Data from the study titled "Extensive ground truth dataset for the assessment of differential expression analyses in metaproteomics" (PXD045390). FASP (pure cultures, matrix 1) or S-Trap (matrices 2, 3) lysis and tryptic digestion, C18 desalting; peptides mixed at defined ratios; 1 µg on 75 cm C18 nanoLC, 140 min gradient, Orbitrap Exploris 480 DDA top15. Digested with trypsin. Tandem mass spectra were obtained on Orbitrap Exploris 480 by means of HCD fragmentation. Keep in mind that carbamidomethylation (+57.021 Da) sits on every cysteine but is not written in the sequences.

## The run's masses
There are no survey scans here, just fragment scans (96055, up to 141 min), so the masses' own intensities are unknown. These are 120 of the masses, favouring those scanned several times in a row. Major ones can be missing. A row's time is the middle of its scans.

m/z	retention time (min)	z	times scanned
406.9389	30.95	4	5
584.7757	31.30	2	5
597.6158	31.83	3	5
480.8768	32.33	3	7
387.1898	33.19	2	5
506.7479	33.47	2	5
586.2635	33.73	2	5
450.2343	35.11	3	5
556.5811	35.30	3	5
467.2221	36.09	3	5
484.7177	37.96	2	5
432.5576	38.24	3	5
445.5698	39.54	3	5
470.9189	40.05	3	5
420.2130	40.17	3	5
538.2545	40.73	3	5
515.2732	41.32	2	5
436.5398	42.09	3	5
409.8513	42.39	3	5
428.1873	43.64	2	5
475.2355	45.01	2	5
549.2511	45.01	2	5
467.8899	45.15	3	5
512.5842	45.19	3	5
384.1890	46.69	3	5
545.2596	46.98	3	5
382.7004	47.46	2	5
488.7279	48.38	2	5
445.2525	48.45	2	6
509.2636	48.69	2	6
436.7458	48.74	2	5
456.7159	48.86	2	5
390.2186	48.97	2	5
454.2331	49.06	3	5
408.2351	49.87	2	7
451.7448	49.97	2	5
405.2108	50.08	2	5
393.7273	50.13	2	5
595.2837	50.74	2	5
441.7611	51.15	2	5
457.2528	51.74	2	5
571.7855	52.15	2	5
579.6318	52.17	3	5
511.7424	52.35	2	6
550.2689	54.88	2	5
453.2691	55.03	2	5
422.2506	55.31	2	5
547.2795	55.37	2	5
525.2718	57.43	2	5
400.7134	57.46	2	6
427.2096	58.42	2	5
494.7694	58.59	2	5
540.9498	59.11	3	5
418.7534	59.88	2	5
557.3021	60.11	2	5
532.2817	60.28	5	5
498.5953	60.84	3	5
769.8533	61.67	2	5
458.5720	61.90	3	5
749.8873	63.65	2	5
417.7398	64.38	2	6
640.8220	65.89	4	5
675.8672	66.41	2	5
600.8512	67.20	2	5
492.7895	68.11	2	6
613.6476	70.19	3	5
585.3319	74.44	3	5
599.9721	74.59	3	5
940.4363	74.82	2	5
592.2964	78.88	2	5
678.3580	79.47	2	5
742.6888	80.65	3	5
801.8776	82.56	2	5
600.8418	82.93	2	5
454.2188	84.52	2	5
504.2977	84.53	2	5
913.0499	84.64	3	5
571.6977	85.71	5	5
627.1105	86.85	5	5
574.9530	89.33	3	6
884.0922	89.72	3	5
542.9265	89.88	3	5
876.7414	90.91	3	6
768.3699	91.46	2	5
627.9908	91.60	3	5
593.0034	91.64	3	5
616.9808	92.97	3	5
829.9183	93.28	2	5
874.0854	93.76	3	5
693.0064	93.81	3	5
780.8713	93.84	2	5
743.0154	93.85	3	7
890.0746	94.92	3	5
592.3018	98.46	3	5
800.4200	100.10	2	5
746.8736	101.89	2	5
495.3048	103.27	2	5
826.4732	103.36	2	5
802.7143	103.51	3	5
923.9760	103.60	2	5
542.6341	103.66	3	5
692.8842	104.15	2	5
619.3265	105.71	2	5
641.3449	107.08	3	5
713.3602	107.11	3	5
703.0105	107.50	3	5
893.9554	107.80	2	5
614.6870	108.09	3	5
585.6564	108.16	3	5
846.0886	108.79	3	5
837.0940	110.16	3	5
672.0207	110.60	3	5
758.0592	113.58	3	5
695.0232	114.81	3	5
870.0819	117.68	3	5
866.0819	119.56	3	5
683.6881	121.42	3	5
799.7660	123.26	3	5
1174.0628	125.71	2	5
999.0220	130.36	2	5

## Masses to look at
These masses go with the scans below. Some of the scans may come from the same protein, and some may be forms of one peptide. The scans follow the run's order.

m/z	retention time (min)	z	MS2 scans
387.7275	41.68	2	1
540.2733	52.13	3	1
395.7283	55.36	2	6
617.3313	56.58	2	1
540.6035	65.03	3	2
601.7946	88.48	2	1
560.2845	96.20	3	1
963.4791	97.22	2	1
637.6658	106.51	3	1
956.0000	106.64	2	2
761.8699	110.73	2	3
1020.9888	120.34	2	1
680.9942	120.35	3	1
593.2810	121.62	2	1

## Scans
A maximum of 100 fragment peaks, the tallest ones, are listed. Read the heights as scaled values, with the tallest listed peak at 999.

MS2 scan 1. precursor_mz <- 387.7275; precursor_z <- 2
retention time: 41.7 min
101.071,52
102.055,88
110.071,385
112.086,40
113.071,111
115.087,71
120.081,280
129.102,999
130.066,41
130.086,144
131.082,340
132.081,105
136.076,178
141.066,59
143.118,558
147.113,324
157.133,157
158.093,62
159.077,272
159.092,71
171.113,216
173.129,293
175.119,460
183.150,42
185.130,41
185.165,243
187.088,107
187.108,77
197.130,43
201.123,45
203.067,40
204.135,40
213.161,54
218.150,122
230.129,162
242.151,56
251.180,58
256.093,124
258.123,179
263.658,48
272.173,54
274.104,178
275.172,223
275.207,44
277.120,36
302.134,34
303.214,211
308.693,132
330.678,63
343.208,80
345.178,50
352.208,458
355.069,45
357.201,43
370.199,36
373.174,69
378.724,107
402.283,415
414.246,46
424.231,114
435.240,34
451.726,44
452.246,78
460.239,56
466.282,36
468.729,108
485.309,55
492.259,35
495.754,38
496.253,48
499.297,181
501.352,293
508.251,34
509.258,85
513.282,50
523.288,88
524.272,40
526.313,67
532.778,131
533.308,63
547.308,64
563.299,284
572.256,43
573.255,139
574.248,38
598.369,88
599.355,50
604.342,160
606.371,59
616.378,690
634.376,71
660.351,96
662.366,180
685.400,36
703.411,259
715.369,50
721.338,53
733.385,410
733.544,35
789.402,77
First choice: ASDVVRK
Probability correct: 0.99
Peaks accounted for:
112.086: immonium R-NH3
129.102: y1-H2O
130.086: y1-NH3
131.082: a2
141.066: b2-H2O
147.113: y1
159.077: b2
251.180: y4^2
256.093: b3-H2O
274.104: b3
302.134: int. SDV
303.214: y2
308.693: y5^2
343.208: y6-H2O^2
345.178: a4
352.208: y6^2
373.174: b4
378.724: prec-H2O^2
402.283: y3
501.352: y4
598.369: y5-H2O
599.355: y5-NH3
616.378: y5
685.400: y6-H2O
703.411: y6

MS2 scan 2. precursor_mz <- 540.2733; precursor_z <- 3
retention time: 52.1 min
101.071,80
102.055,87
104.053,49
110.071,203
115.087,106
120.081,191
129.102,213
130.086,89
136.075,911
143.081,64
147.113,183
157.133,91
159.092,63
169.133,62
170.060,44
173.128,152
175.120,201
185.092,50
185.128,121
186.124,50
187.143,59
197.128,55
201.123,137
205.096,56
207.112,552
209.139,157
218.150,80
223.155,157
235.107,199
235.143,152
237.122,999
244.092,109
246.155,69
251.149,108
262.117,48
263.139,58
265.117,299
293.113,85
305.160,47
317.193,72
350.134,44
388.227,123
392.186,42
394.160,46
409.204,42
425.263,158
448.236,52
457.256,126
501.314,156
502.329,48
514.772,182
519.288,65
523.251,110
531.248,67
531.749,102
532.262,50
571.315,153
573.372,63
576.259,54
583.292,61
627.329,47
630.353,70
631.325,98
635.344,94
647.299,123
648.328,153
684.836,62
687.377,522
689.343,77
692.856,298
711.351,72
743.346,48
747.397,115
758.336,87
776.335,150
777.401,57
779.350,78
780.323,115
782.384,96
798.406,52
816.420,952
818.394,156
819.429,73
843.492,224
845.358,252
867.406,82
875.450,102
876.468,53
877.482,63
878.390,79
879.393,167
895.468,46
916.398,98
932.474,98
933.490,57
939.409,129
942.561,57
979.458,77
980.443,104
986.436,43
First choice: none found
Several fragments fit a peptide of similar m/z: TYEGELAAAR (2+, m/z 540.77): y1 175.120, y2 246.155, b2 265.117, y3 317.193, y4 388.227, b3 394.160, y5 501.314, y6 630.353, y7 687.377, y8 816.420

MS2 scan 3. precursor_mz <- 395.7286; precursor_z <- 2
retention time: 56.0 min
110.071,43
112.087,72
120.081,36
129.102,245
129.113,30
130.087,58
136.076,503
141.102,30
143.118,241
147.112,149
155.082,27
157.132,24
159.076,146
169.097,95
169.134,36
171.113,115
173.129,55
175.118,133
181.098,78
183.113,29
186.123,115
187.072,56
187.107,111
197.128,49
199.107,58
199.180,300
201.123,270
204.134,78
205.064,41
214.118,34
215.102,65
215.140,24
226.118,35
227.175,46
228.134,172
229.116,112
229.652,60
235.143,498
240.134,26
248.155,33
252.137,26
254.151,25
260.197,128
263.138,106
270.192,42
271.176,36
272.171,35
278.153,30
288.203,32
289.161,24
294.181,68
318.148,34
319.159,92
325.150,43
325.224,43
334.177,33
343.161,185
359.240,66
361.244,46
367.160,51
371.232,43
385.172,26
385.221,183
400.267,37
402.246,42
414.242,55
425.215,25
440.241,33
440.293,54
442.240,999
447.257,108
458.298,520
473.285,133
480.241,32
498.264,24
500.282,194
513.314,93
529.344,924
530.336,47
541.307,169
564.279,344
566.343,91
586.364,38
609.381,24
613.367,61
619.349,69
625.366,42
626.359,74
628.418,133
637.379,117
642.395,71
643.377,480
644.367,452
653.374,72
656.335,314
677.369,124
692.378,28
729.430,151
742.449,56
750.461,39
First choice: no reliable match
Several fragments fit a peptide of similar m/z: RIDGVDAPTLK (3+, m/z 395.56): y1 147.112, y2 260.197, b2 270.192, y3 361.244, b3 385.221, b4 442.240, y4 458.298, b5 541.307, b6 656.335

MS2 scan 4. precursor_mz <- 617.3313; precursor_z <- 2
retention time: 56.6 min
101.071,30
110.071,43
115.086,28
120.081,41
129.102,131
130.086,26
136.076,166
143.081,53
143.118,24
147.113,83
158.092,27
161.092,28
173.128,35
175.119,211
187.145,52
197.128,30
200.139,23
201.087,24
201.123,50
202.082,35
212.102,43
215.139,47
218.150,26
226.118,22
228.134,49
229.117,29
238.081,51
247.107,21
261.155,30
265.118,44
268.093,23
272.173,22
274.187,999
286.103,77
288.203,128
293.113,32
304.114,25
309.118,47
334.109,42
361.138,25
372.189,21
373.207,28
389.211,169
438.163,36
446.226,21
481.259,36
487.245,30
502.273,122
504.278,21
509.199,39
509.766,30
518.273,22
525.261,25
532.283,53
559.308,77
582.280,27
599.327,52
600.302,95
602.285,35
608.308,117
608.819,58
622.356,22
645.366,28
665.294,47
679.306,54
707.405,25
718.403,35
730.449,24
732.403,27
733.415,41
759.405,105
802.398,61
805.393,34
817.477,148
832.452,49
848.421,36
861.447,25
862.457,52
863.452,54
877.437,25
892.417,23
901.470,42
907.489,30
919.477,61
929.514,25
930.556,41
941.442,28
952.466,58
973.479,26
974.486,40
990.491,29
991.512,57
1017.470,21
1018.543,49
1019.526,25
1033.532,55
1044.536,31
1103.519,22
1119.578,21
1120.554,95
First choice: ISNSNTLDTLR
Probability correct: 0.90
Peaks accounted for:
158.092: y1-NH3
173.128: a2
175.119: y1
201.123: b2
288.203: y2
487.245: y4-NH3
504.278: y4
608.819: prec-NH3^2
718.403: y6
832.452: y7
901.470: y8-H2O
919.477: y8
1033.532: y9
1103.519: y10-NH3
1120.554: y10

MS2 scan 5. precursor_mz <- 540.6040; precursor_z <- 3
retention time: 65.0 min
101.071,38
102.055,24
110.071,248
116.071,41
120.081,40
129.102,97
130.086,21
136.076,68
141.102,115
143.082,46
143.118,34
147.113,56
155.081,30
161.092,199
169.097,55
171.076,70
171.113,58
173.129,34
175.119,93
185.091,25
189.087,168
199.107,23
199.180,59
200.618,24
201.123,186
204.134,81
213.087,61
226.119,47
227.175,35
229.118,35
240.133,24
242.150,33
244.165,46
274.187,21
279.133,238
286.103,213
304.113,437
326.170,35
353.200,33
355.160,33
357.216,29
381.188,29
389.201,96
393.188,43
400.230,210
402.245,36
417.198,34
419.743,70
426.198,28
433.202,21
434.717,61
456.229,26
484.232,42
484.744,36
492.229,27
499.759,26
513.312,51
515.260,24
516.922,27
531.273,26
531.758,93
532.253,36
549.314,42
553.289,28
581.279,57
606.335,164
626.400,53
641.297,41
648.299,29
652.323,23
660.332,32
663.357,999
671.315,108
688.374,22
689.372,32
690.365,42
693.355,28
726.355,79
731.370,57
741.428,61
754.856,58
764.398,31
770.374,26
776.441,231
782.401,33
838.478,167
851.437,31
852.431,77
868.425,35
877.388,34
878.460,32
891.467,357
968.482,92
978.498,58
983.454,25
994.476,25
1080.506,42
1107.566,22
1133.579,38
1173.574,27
First choice: APGAFAHPTVPSAHPY
Probability correct: 0.70
Peaks accounted for:
110.071: immonium H
120.081: immonium F
136.076: immonium Y
141.102: a2
169.097: b2
226.119: b3
279.133: y2
484.744: y9^2
515.260: b6
516.922: y15^3
652.323: b7
671.315: y6
726.355: y14^2
770.374: y7
968.482: y9
1133.579: b12

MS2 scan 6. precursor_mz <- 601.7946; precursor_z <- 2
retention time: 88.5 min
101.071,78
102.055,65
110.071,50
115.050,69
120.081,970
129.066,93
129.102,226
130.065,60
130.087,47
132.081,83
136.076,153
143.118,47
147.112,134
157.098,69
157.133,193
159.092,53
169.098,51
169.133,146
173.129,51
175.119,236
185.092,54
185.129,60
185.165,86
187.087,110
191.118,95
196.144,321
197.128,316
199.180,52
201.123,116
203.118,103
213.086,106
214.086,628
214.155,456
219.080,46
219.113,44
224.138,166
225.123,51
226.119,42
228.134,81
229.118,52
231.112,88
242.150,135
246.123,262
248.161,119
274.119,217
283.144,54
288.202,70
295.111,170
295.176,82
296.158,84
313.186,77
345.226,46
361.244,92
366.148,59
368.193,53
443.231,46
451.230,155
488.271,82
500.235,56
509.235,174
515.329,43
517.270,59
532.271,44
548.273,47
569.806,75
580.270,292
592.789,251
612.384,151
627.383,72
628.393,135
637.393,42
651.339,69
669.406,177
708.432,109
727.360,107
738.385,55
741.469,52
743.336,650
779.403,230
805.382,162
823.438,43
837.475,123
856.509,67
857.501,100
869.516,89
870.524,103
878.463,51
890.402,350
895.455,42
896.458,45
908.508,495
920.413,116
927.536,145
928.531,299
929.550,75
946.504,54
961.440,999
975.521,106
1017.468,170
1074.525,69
First choice: QIAFYEFER
Probability correct: 0.99
Peaks accounted for:
101.071: a1
102.055: immonium E
120.081: immonium F
136.076: immonium Y
175.119: y1
214.155: a2
224.138: b2-H2O
225.123: b2-NH3
242.150: b2
295.176: b3-H2O
296.158: b3-NH3
313.186: b3
443.231: b4-NH3
451.230: y3
580.270: y4
592.789: prec-H2O^2
743.336: y5
890.402: y6
961.440: y7
1074.525: y8
Probably mixed in: FM(+15.99)AEAYILTK (2+, m/z 601.81): y1 147.112, y2 248.161, b2 295.111, y3 361.244, b3 366.148, y5 637.393, y6 708.432, y7 837.475, y8 908.508

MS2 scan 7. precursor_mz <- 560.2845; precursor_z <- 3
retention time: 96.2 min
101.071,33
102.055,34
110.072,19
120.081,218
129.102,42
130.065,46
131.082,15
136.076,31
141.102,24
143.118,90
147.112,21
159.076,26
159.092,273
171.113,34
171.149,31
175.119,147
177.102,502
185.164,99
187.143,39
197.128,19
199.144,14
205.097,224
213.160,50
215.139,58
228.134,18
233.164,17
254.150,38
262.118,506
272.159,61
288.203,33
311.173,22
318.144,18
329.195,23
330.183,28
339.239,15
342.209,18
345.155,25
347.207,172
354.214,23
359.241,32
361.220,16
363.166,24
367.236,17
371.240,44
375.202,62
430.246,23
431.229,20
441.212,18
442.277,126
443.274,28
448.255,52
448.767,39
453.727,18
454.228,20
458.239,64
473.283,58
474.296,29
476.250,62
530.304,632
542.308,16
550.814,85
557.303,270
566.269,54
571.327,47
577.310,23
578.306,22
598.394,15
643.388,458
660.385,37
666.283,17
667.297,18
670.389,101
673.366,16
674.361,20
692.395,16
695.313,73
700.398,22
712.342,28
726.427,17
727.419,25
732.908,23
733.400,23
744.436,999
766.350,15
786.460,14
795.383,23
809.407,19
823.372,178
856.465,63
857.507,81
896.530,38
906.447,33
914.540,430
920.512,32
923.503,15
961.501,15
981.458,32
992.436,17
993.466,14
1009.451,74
First choice: RFFDEQWIDAPVR
Probability correct: 0.99
Peaks accounted for:
101.071: immonium Q
102.055: immonium E
120.081: immonium F
159.092: immonium W
175.119: y1
354.214: y3-NH3
371.240: y3
442.277: y4
557.303: y5
566.269: b4
670.389: y6
695.313: b5
823.372: b6
856.465: y7
981.458: a7
1009.451: b7
Probably mixed in: GFGLTLGNALR (2+, m/z 559.82): b2 205.097, b3 262.118, y2 288.203, y3 359.241, b4 375.202, y4 473.283, b5 476.250, y5 530.304, y6 643.388, y7 744.436, y9 914.540

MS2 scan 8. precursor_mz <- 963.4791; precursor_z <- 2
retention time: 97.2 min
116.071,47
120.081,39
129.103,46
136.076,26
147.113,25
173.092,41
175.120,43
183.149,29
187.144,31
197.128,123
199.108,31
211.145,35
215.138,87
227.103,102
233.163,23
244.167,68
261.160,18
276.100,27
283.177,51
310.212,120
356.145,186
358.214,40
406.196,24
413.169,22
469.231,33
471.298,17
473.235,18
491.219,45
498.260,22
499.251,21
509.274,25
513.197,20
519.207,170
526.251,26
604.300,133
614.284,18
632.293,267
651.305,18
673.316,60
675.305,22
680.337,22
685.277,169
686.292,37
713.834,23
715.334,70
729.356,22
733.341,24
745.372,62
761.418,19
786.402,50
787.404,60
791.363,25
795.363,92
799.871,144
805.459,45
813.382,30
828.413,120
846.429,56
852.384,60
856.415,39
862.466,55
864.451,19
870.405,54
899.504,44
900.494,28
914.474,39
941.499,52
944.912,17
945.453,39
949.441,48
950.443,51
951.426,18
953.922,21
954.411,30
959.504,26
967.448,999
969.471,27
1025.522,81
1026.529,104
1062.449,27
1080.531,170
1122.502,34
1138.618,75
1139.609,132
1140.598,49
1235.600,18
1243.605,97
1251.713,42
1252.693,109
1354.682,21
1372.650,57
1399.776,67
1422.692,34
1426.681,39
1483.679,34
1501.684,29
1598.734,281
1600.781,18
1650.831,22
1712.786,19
First choice: ITIPEEYLPGKPEGNDGP
Probability correct: 0.99
Peaks accounted for:
116.071: y1
136.076: immonium Y
173.092: y2
183.149: int. IP-CO
187.144: a2
197.128: b2-H2O
199.108: int. PE-CO
211.145: int. IP
215.138: b2
227.103: int. PE
283.177: int. PGK
310.212: b3-H2O
356.145: int. PEE
406.196: int. EYL
469.231: int. IPEE
509.274: int. PGKPE
513.197: int. PEGND
519.207: int. PEEY
632.293: int. PEEYL
685.277: y7
791.363: y15-NH3^2
795.363: y8-H2O
799.871: y15^2
813.382: y8
828.413: b7-H2O
846.429: b7
852.384: y9-H2O
856.415: y16^2
870.405: y9
941.499: b8-H2O
949.441: y10-H2O
950.443: y10-H2O iso1
959.504: b8
967.448: y10
1080.531: y11
1243.605: y12
1372.650: y13
1483.679: y14-H2O
1501.684: y14
1598.734: y15

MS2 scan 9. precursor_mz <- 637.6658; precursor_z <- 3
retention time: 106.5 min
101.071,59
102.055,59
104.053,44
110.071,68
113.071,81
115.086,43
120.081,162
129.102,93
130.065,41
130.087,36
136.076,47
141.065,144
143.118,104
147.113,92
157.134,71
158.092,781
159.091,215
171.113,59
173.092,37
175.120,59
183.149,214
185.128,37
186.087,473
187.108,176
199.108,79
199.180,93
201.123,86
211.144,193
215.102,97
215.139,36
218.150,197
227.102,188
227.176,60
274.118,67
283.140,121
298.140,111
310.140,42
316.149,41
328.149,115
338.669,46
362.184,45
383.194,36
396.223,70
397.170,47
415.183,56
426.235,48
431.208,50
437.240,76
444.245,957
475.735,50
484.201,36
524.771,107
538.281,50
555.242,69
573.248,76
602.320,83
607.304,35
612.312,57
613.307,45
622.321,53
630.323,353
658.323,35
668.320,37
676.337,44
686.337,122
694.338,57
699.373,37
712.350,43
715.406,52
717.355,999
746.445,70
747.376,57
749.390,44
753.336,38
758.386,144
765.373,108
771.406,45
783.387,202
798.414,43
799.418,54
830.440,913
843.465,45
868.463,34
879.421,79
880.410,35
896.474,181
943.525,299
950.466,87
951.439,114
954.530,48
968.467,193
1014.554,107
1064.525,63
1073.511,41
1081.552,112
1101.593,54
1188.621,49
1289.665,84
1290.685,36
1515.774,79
First choice: NAPLPETSSAIISWPEAK
Probability correct: 0.99
Peaks accounted for:
102.055: immonium E
129.102: y1-H2O
130.087: y1-NH3
147.113: y1
157.134: int. AI-CO
158.092: a2
159.091: immonium W
183.149: int. PL-CO
185.128: int. AI
186.087: b2
199.108: int. PE-CO
199.180: int. II-CO
201.123: y2-NH3
211.144: int. PL
218.150: y2
227.102: int. PE
227.176: int. II
274.118: int. SW
283.140: b3
298.140: int. PEA
310.140: int. PET-H2O
328.149: int. PET
396.223: b4
415.183: int. PETS
426.235: y4-H2O
437.240: int. PLPE
444.245: y4
573.248: int. PETSSA
612.312: y5-H2O
622.321: b6
630.323: y5
717.355: y6
749.390: y14-H2O^2
758.386: y14^2
830.440: y7
879.421: b9-H2O
880.410: b9-NH3
943.525: y8
950.466: b10-H2O
951.439: b10-NH3
968.467: b10
1014.554: y9
1064.525: b11-NH3
1081.552: b11
1101.593: y10
1188.621: y11
1289.665: y12
1515.774: y14

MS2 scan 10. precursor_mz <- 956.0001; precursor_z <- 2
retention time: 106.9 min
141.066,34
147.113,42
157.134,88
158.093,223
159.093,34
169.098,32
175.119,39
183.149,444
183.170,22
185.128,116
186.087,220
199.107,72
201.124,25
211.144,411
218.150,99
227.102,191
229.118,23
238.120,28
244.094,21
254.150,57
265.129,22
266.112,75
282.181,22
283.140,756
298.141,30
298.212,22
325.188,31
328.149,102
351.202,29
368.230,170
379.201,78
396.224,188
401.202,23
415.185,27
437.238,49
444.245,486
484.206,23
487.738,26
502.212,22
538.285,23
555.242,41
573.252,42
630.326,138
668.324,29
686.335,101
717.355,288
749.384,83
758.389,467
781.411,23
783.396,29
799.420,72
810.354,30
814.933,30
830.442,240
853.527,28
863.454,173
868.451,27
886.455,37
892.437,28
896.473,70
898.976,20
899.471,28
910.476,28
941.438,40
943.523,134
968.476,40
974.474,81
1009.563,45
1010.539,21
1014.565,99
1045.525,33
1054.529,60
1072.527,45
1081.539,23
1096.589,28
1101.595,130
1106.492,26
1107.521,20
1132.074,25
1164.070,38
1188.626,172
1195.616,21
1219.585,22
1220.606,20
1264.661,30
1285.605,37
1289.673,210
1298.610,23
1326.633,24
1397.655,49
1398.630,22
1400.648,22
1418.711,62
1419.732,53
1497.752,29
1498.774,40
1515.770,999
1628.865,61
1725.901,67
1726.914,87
Same neutral mass as scan 9, at another charge and at about the same time. Shared peaks include scan 9's y7, y8, y9, y10, y11, y12, y14 and y14^2.
First choice: NAPLPETSSAIISWPEAK
Probability correct: 0.99
Peaks accounted for:
147.113: y1
157.134: int. AI-CO
158.093: a2
159.093: immonium W
169.098: int. AP
183.149: int. PL-CO
185.128: int. AI
186.087: b2
199.107: int. PE-CO
201.124: y2-NH3
211.144: int. PL
218.150: y2
227.102: int. PE
265.129: b3-H2O
266.112: b3-NH3
282.181: int. APL
283.140: b3
298.141: int. PEA
298.212: int. AII
328.149: int. PET
368.230: a4
379.201: b4-NH3
396.224: b4
415.185: int. PETS
437.238: int. PLPE
444.245: y4
502.212: int. PETSS
538.285: int. PLPET
573.252: int. PETSSA
630.326: y5
717.355: y6
749.384: y14-H2O^2
758.389: y14^2
814.933: y15^2
830.442: y7
863.454: y16^2
898.976: y17^2
899.471: y17^2 iso1
943.523: y8
968.476: b10
1014.565: y9
1101.595: y10
1188.626: y11
1289.673: y12
1418.711: y13
1497.752: y14-H2O
1515.770: y14
1628.865: y15
1725.901: y16
1726.914: y16 iso1

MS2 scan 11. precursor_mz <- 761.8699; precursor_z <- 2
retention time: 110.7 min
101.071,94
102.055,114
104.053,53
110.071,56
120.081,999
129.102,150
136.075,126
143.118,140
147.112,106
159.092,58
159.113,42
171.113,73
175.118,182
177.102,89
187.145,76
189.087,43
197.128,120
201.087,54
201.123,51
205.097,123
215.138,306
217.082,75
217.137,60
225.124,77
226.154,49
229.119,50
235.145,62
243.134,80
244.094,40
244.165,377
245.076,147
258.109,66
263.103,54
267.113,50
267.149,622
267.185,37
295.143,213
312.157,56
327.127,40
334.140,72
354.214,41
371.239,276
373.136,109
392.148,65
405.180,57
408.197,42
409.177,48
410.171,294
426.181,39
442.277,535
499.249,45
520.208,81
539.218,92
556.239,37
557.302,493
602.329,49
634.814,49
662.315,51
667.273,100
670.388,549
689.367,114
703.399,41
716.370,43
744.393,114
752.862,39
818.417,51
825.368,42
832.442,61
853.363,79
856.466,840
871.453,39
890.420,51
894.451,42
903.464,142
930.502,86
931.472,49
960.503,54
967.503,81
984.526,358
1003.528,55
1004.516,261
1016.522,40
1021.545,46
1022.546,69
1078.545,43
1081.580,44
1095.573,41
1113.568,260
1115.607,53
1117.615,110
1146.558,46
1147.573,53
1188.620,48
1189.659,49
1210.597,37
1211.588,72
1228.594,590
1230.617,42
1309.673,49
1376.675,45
Against scan 7, the neutral mass is about 156.11 Da lighter. The peaks in common include that scan's y1, y3, y4, y5, y6 and y7. Moved by the same mass: scan 7's b4 to 410.171 (b3 here), b5 to 539.218 (b4 here), b6 to 667.273 (b5 here).
First choice: FFDEQWIDAPVR
Probability correct: 0.99
Peaks accounted for:
101.071: immonium Q
102.055: immonium E
120.081: immonium F
159.092: immonium W
175.118: y1
197.128: int. PV
201.123: int. ID-CO
217.082: int. DE-CO
229.119: int. ID
245.076: int. DE
258.109: int. EQ
263.103: int. FD
267.149: a2
295.143: b2
354.214: y3-NH3
371.239: y3
373.136: int. DEQ
410.171: b3
442.277: y4
539.218: b4
557.302: y5
667.273: b5
670.388: y6
752.862: prec-H2O^2
856.466: y7
967.503: y8-NH3
984.526: y8
1113.568: y9
1228.594: y10

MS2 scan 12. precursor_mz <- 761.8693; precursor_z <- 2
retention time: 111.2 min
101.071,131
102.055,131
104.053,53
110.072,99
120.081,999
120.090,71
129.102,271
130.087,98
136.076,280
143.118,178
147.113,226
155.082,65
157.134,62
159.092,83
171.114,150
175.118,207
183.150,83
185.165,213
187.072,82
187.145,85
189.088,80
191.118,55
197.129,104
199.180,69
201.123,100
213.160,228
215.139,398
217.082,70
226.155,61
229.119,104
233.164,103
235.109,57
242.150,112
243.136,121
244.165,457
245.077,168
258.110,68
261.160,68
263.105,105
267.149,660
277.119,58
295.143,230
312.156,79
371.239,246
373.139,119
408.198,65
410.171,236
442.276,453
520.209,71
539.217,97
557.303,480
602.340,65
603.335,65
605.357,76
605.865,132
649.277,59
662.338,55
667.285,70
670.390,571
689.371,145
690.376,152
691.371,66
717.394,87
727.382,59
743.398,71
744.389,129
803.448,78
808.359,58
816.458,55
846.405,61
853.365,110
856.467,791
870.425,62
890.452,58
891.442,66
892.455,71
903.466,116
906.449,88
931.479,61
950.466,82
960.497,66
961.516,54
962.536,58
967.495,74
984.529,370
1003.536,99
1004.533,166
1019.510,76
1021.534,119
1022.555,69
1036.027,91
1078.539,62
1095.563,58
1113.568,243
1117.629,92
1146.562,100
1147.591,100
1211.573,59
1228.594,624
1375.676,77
The same precursor as scan 11 and at about the same time. Shared peaks include scan 11's y3, y4, y5, y6, y7, y8, y9 and y10.
First choice: FFDEQWIDAPVR
Probability correct: 0.99
Peaks accounted for:
101.071: immonium Q
102.055: immonium E
120.081: immonium F
159.092: immonium W
175.118: y1
187.072: int. DA
197.129: int. PV
201.123: int. ID-CO
217.082: int. DE-CO
229.119: int. ID
235.109: int. FD-CO
245.077: int. DE
258.110: int. EQ
263.105: int. FD
267.149: a2
295.143: b2
371.239: y3
410.171: b3
442.276: y4
539.217: b4
557.303: y5
667.285: b5
670.390: y6
853.365: b6
856.467: y7
967.495: y8-NH3
984.529: y8
1095.563: y9-H2O
1113.568: y9
1211.573: y10-NH3
1228.594: y10
1375.676: y11

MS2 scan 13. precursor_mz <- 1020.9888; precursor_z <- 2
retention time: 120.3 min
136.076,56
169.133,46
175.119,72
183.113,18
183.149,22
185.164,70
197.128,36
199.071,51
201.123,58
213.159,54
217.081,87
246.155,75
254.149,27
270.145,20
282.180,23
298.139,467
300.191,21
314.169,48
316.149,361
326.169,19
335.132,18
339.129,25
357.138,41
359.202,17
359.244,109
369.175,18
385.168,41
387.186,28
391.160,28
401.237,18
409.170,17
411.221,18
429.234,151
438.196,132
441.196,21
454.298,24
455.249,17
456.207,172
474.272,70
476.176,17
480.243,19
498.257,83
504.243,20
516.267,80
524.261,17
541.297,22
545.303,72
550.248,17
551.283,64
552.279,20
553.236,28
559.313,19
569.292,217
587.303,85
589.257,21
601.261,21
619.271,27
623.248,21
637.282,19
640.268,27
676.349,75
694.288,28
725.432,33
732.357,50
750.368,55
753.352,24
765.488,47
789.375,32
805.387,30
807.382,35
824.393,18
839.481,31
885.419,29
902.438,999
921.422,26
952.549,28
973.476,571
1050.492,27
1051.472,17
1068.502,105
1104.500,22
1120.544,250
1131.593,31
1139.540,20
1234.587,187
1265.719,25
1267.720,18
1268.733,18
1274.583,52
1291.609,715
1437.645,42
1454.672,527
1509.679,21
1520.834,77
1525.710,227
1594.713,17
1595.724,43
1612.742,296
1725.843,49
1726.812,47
First choice: DTVLSAYGNFAPEMADIAR
Probability correct: 0.99
Peaks accounted for:
136.076: immonium Y
175.119: y1
183.113: int. TV-H2O
185.164: int. VL-CO
199.071: b2-H2O
201.123: int. TV
213.159: int. VL
217.081: b2
246.155: y2
282.180: int. VLS-H2O
298.139: b3-H2O
300.191: int. VLS
316.149: b3
335.132: int. YGN
359.244: y3
401.237: a4
411.221: b4-H2O
429.234: b4
498.257: b5-H2O
516.267: b5
545.303: y5
569.292: b6-H2O
587.303: b6
676.349: y6
732.357: b7-H2O
750.368: b7
789.375: b8-H2O
805.387: y7
807.382: b8
885.419: y8-NH3
902.438: y8
921.422: b9
973.476: y9
1050.492: b10-H2O
1051.472: b10-NH3
1068.502: b10
1120.544: y10
1139.540: b11
1234.587: y11
1274.583: y12-NH3
1291.609: y12
1437.645: y13-NH3
1454.672: y13
1525.710: y14
1595.724: y15-NH3
1612.742: y15

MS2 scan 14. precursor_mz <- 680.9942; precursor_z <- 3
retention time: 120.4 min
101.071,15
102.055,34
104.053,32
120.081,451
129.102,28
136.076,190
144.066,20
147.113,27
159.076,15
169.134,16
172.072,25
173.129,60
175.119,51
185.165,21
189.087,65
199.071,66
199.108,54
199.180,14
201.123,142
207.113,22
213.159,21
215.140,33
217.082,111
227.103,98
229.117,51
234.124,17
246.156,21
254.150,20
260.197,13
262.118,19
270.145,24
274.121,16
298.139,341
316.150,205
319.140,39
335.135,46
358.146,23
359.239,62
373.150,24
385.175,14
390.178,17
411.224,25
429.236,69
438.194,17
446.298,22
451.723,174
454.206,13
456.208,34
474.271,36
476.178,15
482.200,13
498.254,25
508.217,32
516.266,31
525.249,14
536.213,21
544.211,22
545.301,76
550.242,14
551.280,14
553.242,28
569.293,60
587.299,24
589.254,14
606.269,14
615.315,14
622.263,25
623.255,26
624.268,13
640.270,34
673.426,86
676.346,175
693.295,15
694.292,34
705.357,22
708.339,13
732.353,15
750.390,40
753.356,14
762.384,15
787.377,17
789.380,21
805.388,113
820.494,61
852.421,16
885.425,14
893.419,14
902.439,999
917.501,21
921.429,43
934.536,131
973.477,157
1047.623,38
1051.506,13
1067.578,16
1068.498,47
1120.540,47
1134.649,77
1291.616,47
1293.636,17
Same neutral mass as scan 13, at another charge and at about the same time. Recurring here: that scan's y3, y5, y6, y7, y8, y9, y10 and y12.
First choice: DTVLSAYGNFAPEMADIAR
Probability correct: 0.99
Peaks accounted for:
102.055: immonium E
104.053: immonium M
120.081: immonium F
136.076: immonium Y
159.076: int. SA
172.072: int. GN
173.129: int. TV-CO
175.119: y1
185.165: int. VL-CO
189.087: a2
199.071: b2-H2O
199.108: int. PE-CO
201.123: int. TV
213.159: int. VL
217.082: b2
227.103: int. PE
229.117: int. DI
234.124: int. NF-CO
246.156: y2
262.118: int. NF
298.139: b3-H2O
316.150: b3
319.140: int. GNF
335.135: int. YGN
359.239: y3
390.178: int. GNFA
411.224: b4-H2O
429.236: b4
451.723: y8^2
474.271: y4
482.200: int. YGNF
498.254: b5-H2O
516.266: b5
544.211: int. PEMAD
545.301: y5
569.293: b6-H2O
587.299: b6
676.346: y6
732.353: b7-H2O
787.377: y7-H2O
789.380: b8-H2O
805.388: y7
902.439: y8
921.429: b9
973.477: y9
1068.498: b10
1120.540: y10
1291.616: y12

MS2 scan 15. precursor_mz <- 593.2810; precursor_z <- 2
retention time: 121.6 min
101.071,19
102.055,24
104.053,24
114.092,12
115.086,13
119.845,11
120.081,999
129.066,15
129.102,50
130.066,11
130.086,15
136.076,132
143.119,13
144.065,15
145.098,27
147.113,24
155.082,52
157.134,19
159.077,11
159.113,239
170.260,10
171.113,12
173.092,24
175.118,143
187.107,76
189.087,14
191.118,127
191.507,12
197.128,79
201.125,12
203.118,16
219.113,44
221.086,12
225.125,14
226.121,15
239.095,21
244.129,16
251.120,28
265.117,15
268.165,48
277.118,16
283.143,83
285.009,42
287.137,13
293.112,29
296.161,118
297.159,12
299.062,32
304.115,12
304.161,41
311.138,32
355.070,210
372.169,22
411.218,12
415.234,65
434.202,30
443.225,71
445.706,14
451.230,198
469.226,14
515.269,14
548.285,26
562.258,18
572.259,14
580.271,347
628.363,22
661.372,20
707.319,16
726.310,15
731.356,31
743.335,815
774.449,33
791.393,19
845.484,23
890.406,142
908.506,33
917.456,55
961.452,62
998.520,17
Compared with scan 6, the neutral mass is about 17.03 Da lighter. The peaks in common include that scan's y1, y3, y4, y5, y6 and y7. Shifted by that mass: scan 6's b2 to 225.125, b3 to 296.161.
First choice: (-17.03)-QIAFYEFER
Probability correct: 0.99
Peaks accounted for:
101.071: immonium Q
102.055: immonium E
120.081: immonium F
136.076: immonium Y
175.118: y1
191.118: int. AF-CO
197.128: a2
219.113: int. AF
225.125: b2
265.117: int. YE-CO
268.165: a3
277.118: int. EF
283.143: int. FY-CO
287.137: y2-NH3
293.112: int. YE
296.161: b3
304.161: y2
311.138: int. FY
372.169: y5^2
415.234: a4
434.202: y3-NH3
443.225: b4
445.706: y6^2
451.230: y3
562.258: y4-H2O
580.271: y4
726.310: y5-NH3
743.335: y5
890.406: y6
961.452: y7

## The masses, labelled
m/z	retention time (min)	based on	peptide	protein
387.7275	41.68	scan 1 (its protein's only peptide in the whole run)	ASDVVRK	ATP phosphoribosyltransferase (A0A2K3DFM2) (rests on one peptide)
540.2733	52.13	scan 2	unassigned	-
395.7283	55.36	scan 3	unassigned	-
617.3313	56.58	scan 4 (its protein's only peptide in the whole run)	ISNSNTLDTLR	Substrate-binding component of ABC transporter (Q1M965) (rests on one peptide)
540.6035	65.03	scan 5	APGAFAHPTVPSAHPY (uncertain)	Peptidase (Q1MBX5), if the peptide is right
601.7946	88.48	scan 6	QIAFYEFER	Peptidase (Q1MBX5)
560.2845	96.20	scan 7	RFFDEQWIDAPVR	Peptidase (Q1MBX5)
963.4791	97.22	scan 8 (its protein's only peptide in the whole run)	ITIPEEYLPGKPEGNDGP	Transcriptional regulator AbiEi antitoxin N-terminal domain-containing protein (Q1MA10) (rests on one peptide)
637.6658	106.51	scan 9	NAPLPETSSAIISWPEAK	Peptidase (Q1MBX5)
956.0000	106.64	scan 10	NAPLPETSSAIISWPEAK	Peptidase (Q1MBX5)
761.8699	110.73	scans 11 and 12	FFDEQWIDAPVR	Peptidase (Q1MBX5)
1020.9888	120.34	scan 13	DTVLSAYGNFAPEMADIAR	Peptidase (Q1MBX5)
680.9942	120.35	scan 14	DTVLSAYGNFAPEMADIAR	Peptidase (Q1MBX5)
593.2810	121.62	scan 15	(-17.03)-QIAFYEFER	Peptidase (Q1MBX5)

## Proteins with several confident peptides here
- Scans 6, 7, 9, 10, 11, 12, 13, 14 and 15: 5 peptides of Peptidase (RL4068, Q1MBX5, Rhizobium johnstonii). These scans cover residues 323-372 and 477-485 of its 618 residues. Scan 5 may belong here too.